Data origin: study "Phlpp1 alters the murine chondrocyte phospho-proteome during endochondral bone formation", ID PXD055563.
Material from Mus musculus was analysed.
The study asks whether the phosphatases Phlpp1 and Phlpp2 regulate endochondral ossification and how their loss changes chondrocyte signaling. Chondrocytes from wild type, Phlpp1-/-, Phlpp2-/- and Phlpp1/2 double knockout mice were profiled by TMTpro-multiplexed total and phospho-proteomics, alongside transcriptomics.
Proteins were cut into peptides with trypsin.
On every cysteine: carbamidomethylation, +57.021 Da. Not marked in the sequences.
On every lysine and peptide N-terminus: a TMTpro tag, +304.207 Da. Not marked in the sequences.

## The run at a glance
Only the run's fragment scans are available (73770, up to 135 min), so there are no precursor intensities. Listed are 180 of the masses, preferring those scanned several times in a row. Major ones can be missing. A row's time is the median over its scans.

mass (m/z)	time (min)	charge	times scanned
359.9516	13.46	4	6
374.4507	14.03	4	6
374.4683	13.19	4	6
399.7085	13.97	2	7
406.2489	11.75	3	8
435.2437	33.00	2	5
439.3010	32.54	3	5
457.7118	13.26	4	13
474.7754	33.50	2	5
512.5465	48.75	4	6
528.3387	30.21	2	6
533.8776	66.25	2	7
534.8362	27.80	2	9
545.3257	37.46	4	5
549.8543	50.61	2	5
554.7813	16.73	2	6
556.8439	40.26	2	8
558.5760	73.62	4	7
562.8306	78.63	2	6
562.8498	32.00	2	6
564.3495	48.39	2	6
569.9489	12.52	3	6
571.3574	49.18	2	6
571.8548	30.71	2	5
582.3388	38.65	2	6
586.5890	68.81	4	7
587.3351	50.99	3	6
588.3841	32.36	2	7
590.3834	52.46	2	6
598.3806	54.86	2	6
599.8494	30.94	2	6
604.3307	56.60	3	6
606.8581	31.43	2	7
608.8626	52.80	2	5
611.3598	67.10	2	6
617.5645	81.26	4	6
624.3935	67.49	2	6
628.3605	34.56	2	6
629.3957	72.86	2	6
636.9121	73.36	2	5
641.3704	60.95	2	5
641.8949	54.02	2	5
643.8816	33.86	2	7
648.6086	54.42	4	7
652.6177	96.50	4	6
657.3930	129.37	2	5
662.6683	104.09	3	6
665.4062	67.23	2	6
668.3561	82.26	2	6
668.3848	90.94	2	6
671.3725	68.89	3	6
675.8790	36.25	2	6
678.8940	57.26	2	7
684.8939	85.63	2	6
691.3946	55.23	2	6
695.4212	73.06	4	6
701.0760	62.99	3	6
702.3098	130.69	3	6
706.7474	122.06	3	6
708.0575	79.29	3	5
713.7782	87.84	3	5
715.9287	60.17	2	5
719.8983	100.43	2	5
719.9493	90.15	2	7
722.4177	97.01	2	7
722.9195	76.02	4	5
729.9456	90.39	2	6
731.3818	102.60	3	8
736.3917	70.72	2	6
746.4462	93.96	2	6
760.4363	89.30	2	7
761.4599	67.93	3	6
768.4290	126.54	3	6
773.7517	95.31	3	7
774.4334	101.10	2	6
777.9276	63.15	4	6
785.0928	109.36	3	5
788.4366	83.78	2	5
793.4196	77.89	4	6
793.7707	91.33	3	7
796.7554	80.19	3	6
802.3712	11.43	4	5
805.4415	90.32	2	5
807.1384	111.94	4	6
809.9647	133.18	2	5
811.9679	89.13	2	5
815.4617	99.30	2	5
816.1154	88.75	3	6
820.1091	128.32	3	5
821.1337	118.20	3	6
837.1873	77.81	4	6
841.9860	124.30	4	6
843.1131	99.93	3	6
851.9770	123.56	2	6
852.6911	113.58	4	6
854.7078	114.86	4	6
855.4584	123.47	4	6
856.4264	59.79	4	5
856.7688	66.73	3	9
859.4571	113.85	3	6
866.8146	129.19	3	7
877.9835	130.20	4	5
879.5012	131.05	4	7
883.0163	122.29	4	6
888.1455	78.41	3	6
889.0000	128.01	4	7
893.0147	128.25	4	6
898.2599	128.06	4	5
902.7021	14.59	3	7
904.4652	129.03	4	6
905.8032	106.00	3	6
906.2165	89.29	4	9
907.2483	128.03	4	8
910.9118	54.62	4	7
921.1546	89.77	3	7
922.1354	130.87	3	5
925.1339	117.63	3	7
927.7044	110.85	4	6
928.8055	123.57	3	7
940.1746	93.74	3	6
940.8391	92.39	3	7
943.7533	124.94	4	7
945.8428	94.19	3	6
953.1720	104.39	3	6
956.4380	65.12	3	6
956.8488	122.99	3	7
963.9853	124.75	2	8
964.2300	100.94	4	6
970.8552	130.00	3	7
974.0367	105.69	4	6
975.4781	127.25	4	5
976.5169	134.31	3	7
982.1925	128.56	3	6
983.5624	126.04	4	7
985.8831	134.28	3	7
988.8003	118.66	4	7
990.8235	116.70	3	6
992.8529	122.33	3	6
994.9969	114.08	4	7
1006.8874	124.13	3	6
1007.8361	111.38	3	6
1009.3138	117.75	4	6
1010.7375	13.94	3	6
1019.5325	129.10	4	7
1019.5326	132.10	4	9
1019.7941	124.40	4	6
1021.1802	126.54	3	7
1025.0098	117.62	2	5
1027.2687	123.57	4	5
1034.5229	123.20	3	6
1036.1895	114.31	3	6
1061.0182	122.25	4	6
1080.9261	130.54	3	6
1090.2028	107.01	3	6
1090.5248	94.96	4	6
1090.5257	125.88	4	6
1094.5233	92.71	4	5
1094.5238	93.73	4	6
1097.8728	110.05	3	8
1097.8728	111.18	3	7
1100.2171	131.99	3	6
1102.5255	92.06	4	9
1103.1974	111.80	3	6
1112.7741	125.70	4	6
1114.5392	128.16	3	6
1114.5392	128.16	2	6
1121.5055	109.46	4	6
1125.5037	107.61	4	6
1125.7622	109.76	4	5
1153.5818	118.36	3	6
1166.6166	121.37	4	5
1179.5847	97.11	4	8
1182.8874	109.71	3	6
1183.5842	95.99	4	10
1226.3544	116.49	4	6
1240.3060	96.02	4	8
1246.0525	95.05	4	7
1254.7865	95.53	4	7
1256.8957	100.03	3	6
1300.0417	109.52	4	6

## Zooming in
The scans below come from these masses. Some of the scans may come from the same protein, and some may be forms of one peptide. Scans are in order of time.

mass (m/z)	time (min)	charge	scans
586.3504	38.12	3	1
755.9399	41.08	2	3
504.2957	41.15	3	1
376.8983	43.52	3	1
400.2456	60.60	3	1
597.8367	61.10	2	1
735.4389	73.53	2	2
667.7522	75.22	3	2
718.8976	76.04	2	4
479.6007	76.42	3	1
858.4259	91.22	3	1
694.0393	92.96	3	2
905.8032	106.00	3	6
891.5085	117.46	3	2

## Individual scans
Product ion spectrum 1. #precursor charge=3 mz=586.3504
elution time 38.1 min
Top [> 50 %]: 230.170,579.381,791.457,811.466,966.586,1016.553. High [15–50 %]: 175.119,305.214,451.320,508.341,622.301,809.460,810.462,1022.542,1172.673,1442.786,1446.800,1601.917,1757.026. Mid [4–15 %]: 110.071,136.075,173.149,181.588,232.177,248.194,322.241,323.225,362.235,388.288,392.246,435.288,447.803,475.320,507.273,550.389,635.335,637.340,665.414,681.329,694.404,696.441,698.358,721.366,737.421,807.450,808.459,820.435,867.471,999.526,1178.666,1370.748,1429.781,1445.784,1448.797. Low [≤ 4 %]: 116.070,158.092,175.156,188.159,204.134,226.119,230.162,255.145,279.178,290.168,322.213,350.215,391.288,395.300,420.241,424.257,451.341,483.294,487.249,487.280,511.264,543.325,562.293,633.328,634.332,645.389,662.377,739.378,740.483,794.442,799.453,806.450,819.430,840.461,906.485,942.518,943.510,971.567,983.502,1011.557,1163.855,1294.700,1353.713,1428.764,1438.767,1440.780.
Interpreted peaks: 451.320 y1+; 508.341 y2+; 579.381 y3+; 694.404 y4+; 791.457 y5+; 906.485 y6+; 966.586 b3+; 1178.666 b5+; 1757.026 parent+; 305.214 intact tag
Proposed sequence: KNDPDAGK (confidence 0.95)
Source protein: Embigin (Emb, P21995)

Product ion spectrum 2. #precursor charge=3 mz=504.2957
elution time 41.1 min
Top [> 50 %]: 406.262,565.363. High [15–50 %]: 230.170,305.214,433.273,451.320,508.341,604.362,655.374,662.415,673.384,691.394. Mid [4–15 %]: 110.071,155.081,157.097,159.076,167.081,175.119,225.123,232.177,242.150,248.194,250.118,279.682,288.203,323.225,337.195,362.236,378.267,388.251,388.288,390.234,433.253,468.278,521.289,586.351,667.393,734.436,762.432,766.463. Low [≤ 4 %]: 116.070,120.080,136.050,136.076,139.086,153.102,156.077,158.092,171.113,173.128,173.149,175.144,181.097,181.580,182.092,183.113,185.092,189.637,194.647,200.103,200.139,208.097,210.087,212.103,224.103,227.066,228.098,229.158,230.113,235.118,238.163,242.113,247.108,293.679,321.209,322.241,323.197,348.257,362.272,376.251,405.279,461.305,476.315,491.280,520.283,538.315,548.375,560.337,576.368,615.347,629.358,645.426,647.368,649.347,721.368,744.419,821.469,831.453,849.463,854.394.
Interpreted peaks: 451.320 y1+; 508.341 y2+; 565.363 y3+; 662.415 y4+; 406.262 b1+; 604.362 b3+; 691.394 b4+; 762.432 b5+; 849.463 b6+; 323.197 y4-NH3++; 586.351 b3-H2O+; 673.384 b4-H2O+; 744.419 b5-H2O+; 831.453 b6-H2O+; 378.267 a1+; 576.368 a3+; 734.436 a5+; 821.469 a6+; 155.081 int(PG); 157.097 int(SP-CO); 159.076 int(SA); 167.081 int(SP-H2O); 185.092 int(SP); 212.103 int(PGG); 224.103 int(SPG-H2O); 242.113 int(SPG); 305.214 intact tag
Proposed sequence: TPTSASPGGK (confidence 0.99)
Source protein: MKI67 FHA domain-interacting nucleolar phosphoprotein (Nifk, Q91VE6)

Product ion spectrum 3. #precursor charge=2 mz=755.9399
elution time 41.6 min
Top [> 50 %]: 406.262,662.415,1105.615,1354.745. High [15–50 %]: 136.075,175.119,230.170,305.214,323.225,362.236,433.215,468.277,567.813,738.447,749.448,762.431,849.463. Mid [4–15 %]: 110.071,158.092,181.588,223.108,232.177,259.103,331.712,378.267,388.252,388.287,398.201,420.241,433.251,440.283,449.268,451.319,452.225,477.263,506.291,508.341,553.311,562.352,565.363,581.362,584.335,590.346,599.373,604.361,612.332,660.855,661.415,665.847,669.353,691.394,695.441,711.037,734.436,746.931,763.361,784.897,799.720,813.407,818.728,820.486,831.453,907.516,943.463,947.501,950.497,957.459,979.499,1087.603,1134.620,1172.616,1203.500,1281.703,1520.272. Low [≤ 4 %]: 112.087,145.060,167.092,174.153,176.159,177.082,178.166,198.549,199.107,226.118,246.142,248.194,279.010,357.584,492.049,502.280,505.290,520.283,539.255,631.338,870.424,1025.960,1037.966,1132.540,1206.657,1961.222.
The same neutral mass as scan 2, at another charge and at about the same time. Shared peaks include scan 2's b3+, b4+, b5+, b6+, y1+, y2+, y3+ and y4+.
Interpreted peaks: 451.319 y1+; 508.341 y2+; 565.363 y3+; 662.415 y4+; 749.448 y5+; 820.486 y6+; 907.516 y7+; 1105.615 y9+; 553.311 y9++; 406.262 b1+; 604.361 b3+; 691.394 b4+; 762.431 b5+; 849.463 b6+; 1087.603 y9-H2O+; 831.453 b6-H2O+; 378.267 a1+; 734.436 a5+; 746.931 parent-H2O++; 305.214 intact tag
Proposed sequence: TPTSASPGGK (confidence 0.99)
Source protein: MKI67 FHA domain-interacting nucleolar phosphoprotein (Nifk, Q91VE6)

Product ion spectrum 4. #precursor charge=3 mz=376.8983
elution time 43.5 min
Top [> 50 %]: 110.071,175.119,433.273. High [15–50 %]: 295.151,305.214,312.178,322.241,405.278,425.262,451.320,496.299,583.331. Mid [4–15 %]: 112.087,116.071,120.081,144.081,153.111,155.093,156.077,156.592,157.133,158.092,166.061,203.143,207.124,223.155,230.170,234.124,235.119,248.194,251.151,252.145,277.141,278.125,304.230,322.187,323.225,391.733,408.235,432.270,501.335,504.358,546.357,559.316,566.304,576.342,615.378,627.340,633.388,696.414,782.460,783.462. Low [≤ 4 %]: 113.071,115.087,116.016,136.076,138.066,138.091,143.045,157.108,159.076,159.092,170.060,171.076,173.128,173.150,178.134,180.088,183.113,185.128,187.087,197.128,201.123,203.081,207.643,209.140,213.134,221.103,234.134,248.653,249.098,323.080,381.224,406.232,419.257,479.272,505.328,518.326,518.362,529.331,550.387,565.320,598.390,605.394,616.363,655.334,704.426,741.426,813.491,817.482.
Interpreted peaks: 175.119 y1+; 312.178 y2+; 156.592 y2++; 425.262 y3+; 213.134 y3++; 496.299 y4+; 248.653 y4++; 583.331 y5+; 696.414 y6+; 433.273 b1+; 546.357 b2+; 633.388 b3+; 704.426 b4+; 157.108 y1-H2O+; 158.092 y1-NH3+; 295.151 y2-NH3+; 408.235 y3-NH3+; 479.272 y4-NH3+; 565.320 y5-H2O+; 566.304 y5-NH3+; 529.331 b2-NH3+; 615.378 b3-H2O+; 616.363 b3-NH3+; 405.278 a1+; 518.362 a2+; 605.394 a3+; 157.133 int(AL-CO); 159.076 int(SA); 173.128 int(LS-CO); 183.113 int(LS-H2O); 185.128 int(AL); 201.123 int(LS); 223.155 int(LH-CO); 251.151 int(LH); 322.187 int(ALH); 110.071 Imm-H; 112.087 Imm-R-NH3; 305.214 intact tag
Proposed sequence: QLSALHR (confidence 0.99)
Source protein: Large ribosomal subunit protein eL15 (Rpl15, Q9CZM2)

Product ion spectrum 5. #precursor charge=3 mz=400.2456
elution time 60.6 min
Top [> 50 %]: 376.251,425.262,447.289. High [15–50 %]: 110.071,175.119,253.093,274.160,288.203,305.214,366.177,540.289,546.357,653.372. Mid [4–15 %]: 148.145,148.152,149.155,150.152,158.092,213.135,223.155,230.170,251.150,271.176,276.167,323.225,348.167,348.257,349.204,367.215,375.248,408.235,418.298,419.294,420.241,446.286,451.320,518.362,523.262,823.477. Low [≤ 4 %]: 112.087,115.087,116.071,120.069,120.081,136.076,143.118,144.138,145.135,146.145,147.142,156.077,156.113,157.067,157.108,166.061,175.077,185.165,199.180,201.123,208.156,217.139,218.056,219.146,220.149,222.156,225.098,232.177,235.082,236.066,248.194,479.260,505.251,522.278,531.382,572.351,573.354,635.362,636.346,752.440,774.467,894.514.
Interpreted peaks: 175.119 y1+; 288.203 y2+; 425.262 y3+; 213.135 y3++; 540.289 y4+; 653.372 y5+; 752.440 y6+; 823.477 y7+; 376.251 b1+; 447.289 b2+; 546.357 b3+; 774.467 b5+; 157.108 y1-H2O+; 158.092 y1-NH3+; 271.176 y2-NH3+; 408.235 y3-NH3+; 522.278 y4-H2O+; 523.262 y4-NH3+; 635.362 y5-H2O+; 636.346 y5-NH3+; 348.257 a1+; 419.294 a2+; 518.362 a3+; 223.155 int(HL-CO); 225.098 int(DH-CO); 251.150 int(HL); 253.093 int(DH); 366.177 int(LDH); 479.260 int(LDHL); 110.071 Imm-H; 112.087 Imm-R-NH3; 305.214 intact tag
Proposed sequence: AAVLDHLR (confidence 0.99)
Source protein: Integrator complex subunit 5 (Ints5, Q8CHT3)

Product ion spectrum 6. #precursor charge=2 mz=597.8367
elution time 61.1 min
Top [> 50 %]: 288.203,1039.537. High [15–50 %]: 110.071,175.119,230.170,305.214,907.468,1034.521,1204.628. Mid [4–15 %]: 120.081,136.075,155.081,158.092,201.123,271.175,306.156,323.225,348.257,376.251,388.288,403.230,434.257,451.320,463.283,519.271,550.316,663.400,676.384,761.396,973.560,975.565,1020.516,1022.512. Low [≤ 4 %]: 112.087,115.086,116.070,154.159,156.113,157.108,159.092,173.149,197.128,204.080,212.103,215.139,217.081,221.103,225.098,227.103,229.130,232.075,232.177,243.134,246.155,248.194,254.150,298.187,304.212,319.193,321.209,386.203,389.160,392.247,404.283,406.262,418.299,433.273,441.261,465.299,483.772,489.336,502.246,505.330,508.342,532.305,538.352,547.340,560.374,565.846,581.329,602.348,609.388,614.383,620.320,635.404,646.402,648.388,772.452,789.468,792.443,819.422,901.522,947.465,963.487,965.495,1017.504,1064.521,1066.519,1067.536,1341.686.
Interpreted peaks: 175.119 y1+; 288.203 y2+; 403.230 y3+; 819.422 y7+; 376.251 b1+; 463.283 b2+; 550.316 b3+; 663.400 b4+; 792.443 b5+; 907.468 b6+; 157.108 y1-H2O+; 158.092 y1-NH3+; 271.175 y2-NH3+; 386.203 y3-NH3+; 532.305 b3-H2O+; 348.257 a1+; 635.404 a4+; 112.087 Imm-R-NH3; 305.214 intact tag
Proposed sequence: ASSLEDLR (confidence 0.99)
Source protein: 28S rRNA (cytosine-C(5))-methyltransferase (Nsun5, Q8K4F6)

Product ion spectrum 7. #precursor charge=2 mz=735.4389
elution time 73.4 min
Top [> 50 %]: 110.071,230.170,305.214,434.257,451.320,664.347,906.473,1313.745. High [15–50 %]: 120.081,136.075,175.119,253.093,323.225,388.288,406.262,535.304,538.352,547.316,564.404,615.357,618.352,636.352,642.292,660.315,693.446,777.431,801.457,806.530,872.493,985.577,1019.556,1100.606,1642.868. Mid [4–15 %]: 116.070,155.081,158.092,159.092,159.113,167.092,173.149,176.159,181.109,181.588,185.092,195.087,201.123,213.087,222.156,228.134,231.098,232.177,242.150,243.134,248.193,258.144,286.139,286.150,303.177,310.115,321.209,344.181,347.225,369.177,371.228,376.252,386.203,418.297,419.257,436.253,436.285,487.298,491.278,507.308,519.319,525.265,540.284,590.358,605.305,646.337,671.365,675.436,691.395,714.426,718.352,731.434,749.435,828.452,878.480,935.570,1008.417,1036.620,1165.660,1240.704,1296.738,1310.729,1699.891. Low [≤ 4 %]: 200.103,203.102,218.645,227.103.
Interpreted peaks: 451.320 y1+; 564.404 y2+; 693.446 y3+; 806.530 y4+; 935.570 y5+; 1036.620 y6+; 434.257 b1+; 535.304 b2+; 664.347 b3+; 777.431 b4+; 906.473 b5+; 1019.556 b6+; 675.436 y3-H2O+; 646.337 b3-H2O+; 406.262 a1+; 507.308 a2+; 636.352 a3+; 749.435 a4+; 878.480 a5+; 344.181 int(TEL); 305.214 intact tag
Proposed sequence: ETELELK (confidence 0.99)
Source protein: Septin-8 (Septin8, Q8CHH9)

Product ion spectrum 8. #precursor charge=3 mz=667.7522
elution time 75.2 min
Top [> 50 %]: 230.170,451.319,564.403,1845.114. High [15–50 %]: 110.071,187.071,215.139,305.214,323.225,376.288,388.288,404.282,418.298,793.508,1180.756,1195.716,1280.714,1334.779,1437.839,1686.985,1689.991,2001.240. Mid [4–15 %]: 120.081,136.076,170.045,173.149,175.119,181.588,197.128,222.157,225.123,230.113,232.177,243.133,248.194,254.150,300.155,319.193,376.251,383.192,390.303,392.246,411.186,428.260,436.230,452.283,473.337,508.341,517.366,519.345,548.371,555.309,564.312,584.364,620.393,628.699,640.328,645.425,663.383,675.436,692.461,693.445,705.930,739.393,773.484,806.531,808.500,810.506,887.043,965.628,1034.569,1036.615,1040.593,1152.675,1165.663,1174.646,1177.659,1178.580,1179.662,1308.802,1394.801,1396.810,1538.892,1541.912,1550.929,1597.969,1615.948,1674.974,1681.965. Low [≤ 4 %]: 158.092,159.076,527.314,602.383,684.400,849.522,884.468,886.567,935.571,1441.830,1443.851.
Relative to scan 7, this peptide measures about 531.37 Da heavier. Recurring here: that scan's y1+, y2+, y3+, y4+, y5+ and y6+. Moved by the same mass: scan 7's b1+ to 965.628 (b3+ here), b3+ to 1195.716 (b5+ here), b4+ to 1308.802 (b6+ here), b5+ to 1437.839 (b7+ here), b6+ to 1550.929 (b8+ here).
Interpreted peaks: 451.319 y1+; 564.403 y2+; 693.445 y3+; 806.531 y4+; 935.571 y5+; 1036.615 y6+; 1165.663 y7+; 1597.969 y8+; 404.282 b1+; 965.628 b3+; 1195.716 b5+; 1308.802 b6+; 1437.839 b7+; 1550.929 b8+; 675.436 y3-H2O+; 376.288 a1+; 2001.240 parent+; 305.214 intact tag
Proposed sequence: VKETELELK (confidence 0.99)
Source protein: Septin-8 (Septin8, Q8CHH9)

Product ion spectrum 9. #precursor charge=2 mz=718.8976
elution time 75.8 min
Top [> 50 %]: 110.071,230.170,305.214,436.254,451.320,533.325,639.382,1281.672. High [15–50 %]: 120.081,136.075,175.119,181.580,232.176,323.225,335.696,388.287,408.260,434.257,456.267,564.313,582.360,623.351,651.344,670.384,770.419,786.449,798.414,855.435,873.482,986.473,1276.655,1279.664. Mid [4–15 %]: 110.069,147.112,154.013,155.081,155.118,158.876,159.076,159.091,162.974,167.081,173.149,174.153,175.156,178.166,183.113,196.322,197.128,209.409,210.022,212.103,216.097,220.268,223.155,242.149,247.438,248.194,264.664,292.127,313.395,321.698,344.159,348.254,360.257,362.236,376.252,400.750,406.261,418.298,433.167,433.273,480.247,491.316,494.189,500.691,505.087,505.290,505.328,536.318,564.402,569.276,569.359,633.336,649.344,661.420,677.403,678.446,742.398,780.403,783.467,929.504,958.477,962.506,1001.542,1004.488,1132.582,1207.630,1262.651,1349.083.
Interpreted peaks: 451.320 y1+; 582.360 y2+; 639.382 y3+; 786.449 y4+; 873.482 y5+; 1001.542 y6+; 436.254 b1+; 564.313 b2+; 651.344 b3+; 798.414 b4+; 855.435 b5+; 986.473 b6+; 633.336 b3-H2O+; 780.403 b4-H2O+; 408.260 a1+; 536.318 a2+; 623.351 a3+; 770.419 a4+; 958.477 a6+; 292.127 int(SFG); 120.081 Imm-F; 305.214 intact tag
Proposed sequence: MQSFGMK (confidence 0.99)
Source protein: D-3-phosphoglycerate dehydrogenase (Phgdh, Q61753)

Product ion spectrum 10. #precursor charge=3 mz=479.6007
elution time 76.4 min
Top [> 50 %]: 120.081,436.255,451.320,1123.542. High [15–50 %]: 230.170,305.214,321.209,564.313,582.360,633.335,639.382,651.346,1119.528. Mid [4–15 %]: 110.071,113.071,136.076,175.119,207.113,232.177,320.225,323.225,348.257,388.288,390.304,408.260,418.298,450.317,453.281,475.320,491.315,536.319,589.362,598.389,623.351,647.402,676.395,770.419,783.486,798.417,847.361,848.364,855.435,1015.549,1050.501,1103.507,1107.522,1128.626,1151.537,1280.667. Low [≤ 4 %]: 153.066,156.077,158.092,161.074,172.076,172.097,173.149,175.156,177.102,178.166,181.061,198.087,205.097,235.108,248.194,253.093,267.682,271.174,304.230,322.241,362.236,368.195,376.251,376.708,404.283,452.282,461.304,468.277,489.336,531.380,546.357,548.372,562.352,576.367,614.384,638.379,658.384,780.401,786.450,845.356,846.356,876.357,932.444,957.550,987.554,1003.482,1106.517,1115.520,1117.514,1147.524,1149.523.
Same neutral mass as scan 9, in a different charge state. Recurring here: scan 9's b2+, b3+, b4+, b5+, y1+, y2+, y3+ and y4+.
Interpreted peaks: 451.320 y1+; 582.360 y2+; 639.382 y3+; 786.450 y4+; 436.255 b1+; 564.313 b2+; 651.346 b3+; 798.417 b4+; 855.435 b5+; 633.335 b3-H2O+; 780.401 b4-H2O+; 408.260 a1+; 536.319 a2+; 623.351 a3+; 770.419 a4+; 177.102 int(FG-CO); 205.097 int(FG); 207.113 int(SF-CO); 235.108 int(SF); 120.081 Imm-F; 305.214 intact tag
Proposed sequence: MQSFGMK (confidence 0.99)
Source protein: D-3-phosphoglycerate dehydrogenase (Phgdh, Q61753)

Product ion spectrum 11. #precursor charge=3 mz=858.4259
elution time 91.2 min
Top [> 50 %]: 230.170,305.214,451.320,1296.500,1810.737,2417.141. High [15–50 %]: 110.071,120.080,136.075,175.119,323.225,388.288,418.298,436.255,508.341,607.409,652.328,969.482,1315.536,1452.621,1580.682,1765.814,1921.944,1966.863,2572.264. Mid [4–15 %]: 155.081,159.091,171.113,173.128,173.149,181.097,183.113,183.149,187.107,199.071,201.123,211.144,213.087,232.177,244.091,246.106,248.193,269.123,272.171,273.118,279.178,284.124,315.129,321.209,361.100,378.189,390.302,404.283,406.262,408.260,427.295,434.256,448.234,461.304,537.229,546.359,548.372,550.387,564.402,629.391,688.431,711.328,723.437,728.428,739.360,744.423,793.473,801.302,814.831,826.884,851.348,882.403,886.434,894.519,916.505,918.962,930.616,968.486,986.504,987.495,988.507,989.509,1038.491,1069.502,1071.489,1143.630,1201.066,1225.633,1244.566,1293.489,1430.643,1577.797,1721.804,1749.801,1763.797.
Interpreted peaks: 451.320 y1+; 508.341 y2+; 607.409 y3+; 793.473 y5+; 894.519 y6+; 1921.944 y15+; 436.255 b1+; 652.328 b3+; 739.360 b4+; 886.434 b5+; 1452.621 b10+; 1580.682 b11+; 1966.863 b15+; 408.260 a1+; 120.080 Imm-F; 305.214 intact tag
Proposed sequence: MTDSFTEQADQVTADVGK with a sodium ion in place of a proton (+21.982 Da) (unlocalised) (confidence 0.90)
Source protein: Dihydropteridine reductase (Qdpr, Q8BVI4)

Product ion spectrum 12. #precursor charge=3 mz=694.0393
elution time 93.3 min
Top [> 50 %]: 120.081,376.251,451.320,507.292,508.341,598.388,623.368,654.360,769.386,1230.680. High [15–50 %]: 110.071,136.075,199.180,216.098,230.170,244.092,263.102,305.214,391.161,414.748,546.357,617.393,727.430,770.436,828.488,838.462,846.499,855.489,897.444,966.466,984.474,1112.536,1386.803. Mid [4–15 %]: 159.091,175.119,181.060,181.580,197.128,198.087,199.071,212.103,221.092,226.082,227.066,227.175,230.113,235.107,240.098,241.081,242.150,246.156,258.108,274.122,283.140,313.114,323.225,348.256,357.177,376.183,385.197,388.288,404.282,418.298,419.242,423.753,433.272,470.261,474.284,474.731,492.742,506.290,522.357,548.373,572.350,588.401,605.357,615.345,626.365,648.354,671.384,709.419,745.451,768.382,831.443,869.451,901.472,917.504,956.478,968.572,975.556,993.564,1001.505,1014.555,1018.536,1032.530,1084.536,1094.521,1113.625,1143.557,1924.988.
Interpreted peaks: 451.320 y1+; 598.388 y2+; 727.430 y3+; 855.489 y4+; 968.572 y5+; 376.251 b1+; 507.292 b2+; 654.360 b3+; 769.386 b4+; 897.444 b5+; 984.474 b6+; 1112.536 b7+; 709.419 y3-H2O+; 838.462 y4-NH3+; 419.242 y4-H2O++; 966.466 b6-H2O+; 1094.521 b7-H2O+; 348.256 a1+; 626.365 a3+; 869.451 a5+; 956.478 a6+; 1084.536 a7+; 198.087 int(QS-H2O); 216.098 int(QS); 230.113 int(QE-CO); 235.107 int(FD-CO); 240.098 int(QE-H2O); 242.150 int(QI); 244.092 int(DQ); 258.108 int(QE); 263.102 int(FD); 391.161 int(FDQ); 120.081 Imm-F; 305.214 intact tag
Proposed sequence: AMFDQSQIQEFK (confidence 0.99)
Source protein: Myosin regulatory light chain 12B (Myl12b, Q3THE2) (or a close relative)

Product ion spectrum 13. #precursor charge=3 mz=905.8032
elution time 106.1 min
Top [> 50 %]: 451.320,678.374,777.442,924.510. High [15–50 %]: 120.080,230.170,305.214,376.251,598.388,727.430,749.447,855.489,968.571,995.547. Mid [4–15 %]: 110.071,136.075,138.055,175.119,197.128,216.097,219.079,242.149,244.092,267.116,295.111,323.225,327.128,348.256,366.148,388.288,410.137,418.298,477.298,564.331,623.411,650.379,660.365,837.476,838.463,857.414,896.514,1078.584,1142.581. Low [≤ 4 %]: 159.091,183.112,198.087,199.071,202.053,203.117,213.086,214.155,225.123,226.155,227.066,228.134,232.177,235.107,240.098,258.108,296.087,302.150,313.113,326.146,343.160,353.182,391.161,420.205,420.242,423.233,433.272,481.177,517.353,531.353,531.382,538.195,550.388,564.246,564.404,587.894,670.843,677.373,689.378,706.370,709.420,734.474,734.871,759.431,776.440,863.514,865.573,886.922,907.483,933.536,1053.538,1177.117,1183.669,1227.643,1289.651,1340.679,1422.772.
Compared with scan 12, the neutral mass is about 635.29 Da heavier. Recurring here: scan 12's b1+, y1+, y2+, y3+, y4+ and y5+. Shifted by that mass: that scan's b2+ to 1142.581 (b8+ here), b3+ to 1289.651 (b9+ here).
Interpreted peaks: 451.320 y1+; 598.388 y2+; 727.430 y3+; 855.489 y4+; 968.571 y5+; 1183.669 y7+; 376.251 b1+; 477.298 b2+; 564.331 b3+; 678.374 b4+; 777.442 b5+; 924.510 b6+; 995.547 b7+; 1142.581 b8+; 1289.651 b9+; 709.420 y3-H2O+; 837.476 y4-H2O+; 838.463 y4-NH3+; 660.365 b4-H2O+; 759.431 b5-H2O+; 907.483 b6-NH3+; 1078.584 b8-CH4SO+; 1340.679 b10-CH4SO+; 348.256 a1+; 650.379 a4+; 749.447 a5+; 896.514 a6+; 198.087 int(QS-H2O); 214.155 int(QI-CO); 216.097 int(QS); 219.079 int(AM[+15.9949]); 240.098 int(QE-H2O); 242.149 int(QI); 244.092 int(DQ); 258.108 int(QE); 267.116 int(M[+15.9949]F-CO); 295.111 int(M[+15.9949]F); 366.148 int(FAM[+15.9949]); 391.161 int(FDQ); 410.137 int(M[+15.9949]FD); 481.177 int(AM[+15.9949]FD); 538.195 int(M[+15.9949]FDQ); 120.080 Imm-F; 305.214 intact tag
Proposed sequence: ATSNVFAM[+15.9949]FDQSQIQEFK (confidence 0.99)
Source protein: Myosin regulatory light chain 12B (Myl12b, Q3THE2) (or a close relative)

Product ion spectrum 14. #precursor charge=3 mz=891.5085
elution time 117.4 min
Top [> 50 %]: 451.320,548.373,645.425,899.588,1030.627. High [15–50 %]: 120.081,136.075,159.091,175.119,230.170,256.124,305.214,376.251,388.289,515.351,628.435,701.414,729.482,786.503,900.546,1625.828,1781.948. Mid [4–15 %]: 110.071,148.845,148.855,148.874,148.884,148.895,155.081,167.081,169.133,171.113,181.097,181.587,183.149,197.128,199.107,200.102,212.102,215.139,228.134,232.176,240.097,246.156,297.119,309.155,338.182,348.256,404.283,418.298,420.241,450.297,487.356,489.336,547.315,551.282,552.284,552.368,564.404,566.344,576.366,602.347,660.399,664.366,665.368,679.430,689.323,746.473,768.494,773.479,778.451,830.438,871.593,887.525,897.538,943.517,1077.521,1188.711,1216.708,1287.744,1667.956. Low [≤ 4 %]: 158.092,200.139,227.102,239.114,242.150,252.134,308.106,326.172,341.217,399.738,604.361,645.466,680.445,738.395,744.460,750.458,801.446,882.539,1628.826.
Interpreted peaks: 451.320 y1+; 548.373 y2+; 645.425 y3+; 746.473 y4+; 900.546 y6+; 515.351 b2+; 628.435 b3+; 729.482 b4+; 786.503 b5+; 899.588 b6+; 1030.627 b7+; 1216.708 b8+; 1287.744 b9+; 882.539 y6-H2O+; 768.494 b5-H2O+; 487.356 a2+; 871.593 a6+; 1188.711 a8+; 155.081 int(PG); 171.113 int(GL); 181.097 int(TP-H2O); 197.128 int(LT-H2O); 199.107 int(TP); 200.102 int(AQ); 215.139 int(LT); 159.091 Imm-W; 305.214 intact tag
Proposed sequence: PLLTGLMWAQQGATPGTPPK (confidence 0.99)
Source protein: Mannosyl-oligosaccharide glucosidase (Mogs, Q80UM7)

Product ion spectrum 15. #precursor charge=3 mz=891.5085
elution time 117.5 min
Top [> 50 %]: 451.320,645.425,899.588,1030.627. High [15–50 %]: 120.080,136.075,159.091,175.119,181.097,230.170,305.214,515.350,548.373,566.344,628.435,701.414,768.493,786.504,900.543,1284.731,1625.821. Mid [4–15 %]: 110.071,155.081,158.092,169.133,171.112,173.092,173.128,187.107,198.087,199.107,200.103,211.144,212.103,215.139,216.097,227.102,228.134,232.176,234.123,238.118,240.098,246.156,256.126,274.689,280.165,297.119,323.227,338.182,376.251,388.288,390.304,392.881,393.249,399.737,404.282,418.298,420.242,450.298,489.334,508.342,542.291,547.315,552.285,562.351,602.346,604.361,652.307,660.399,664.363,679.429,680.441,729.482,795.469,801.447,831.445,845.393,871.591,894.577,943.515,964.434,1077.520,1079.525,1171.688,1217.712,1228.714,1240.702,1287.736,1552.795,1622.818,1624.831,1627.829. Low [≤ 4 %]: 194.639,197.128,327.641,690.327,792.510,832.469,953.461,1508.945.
Same precursor as scan 14 and at about the same time. Shared peaks include that scan's b5+, b6+, b7+, b9+, y1+, y2+, y3+ and y6+.
Interpreted peaks: 451.320 y1+; 548.373 y2+; 274.689 y2++; 645.425 y3+; 900.543 y6+; 515.350 b2+; 628.435 b3+; 729.482 b4+; 786.504 b5+; 899.588 b6+; 1030.627 b7+; 1287.736 b9+; 393.249 y5-H2O++; 768.493 b5-H2O+; 871.591 a6+; 155.081 int(PG); 171.112 int(GL); 173.092 int(AT); 181.097 int(TP-H2O); 197.128 int(LT-H2O); 199.107 int(TP); 200.103 int(AQ); 215.139 int(LT); 159.091 Imm-W; 305.214 intact tag
Proposed sequence: PLLTGLMWAQQGATPGTPPK (confidence 0.99)
Source protein: Mannosyl-oligosaccharide glucosidase (Mogs, Q80UM7)

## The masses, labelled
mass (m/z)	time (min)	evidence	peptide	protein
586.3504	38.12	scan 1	KNDPDAGK	Emb
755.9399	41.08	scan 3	TPTSASPGGK	Nifk
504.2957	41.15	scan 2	TPTSASPGGK	Nifk
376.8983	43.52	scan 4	QLSALHR	Rpl15
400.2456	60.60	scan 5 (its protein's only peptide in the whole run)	AAVLDHLR	Ints5 (rests on one peptide)
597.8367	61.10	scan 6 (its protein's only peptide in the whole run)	ASSLEDLR	Nsun5 (rests on one peptide)
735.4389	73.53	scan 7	ETELELK	Septin8
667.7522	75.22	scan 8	VKETELELK	Septin8
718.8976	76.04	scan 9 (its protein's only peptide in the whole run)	MQSFGMK	Phgdh (rests on one peptide)
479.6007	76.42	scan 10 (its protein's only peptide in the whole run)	MQSFGMK	Phgdh (rests on one peptide)
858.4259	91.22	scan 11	MTDSFTEQADQVTADVGK and a sodium ion in place of a proton (+21.982 Da), position not fixed by the fragments	Qdpr
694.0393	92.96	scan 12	AMFDQSQIQEFK	Myl12b (or a close relative)
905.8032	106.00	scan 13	ATSNVFAM[+15.9949]FDQSQIQEFK	Myl12b (or a close relative)
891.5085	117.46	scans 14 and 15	PLLTGLMWAQQGATPGTPPK	Mogs

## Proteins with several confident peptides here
- Scans 7 and 8: 2 peptides of Septin-8 (Septin8, Q8CHH9). These scans cover residues 352-360 of its 429 residues.
- Scans 12 and 13: 2 peptides of Myosin regulatory light chain 12B (Myl12b, Q3THE2). These scans cover residues 18-35 of its 172 residues. Each could also come from a close relative.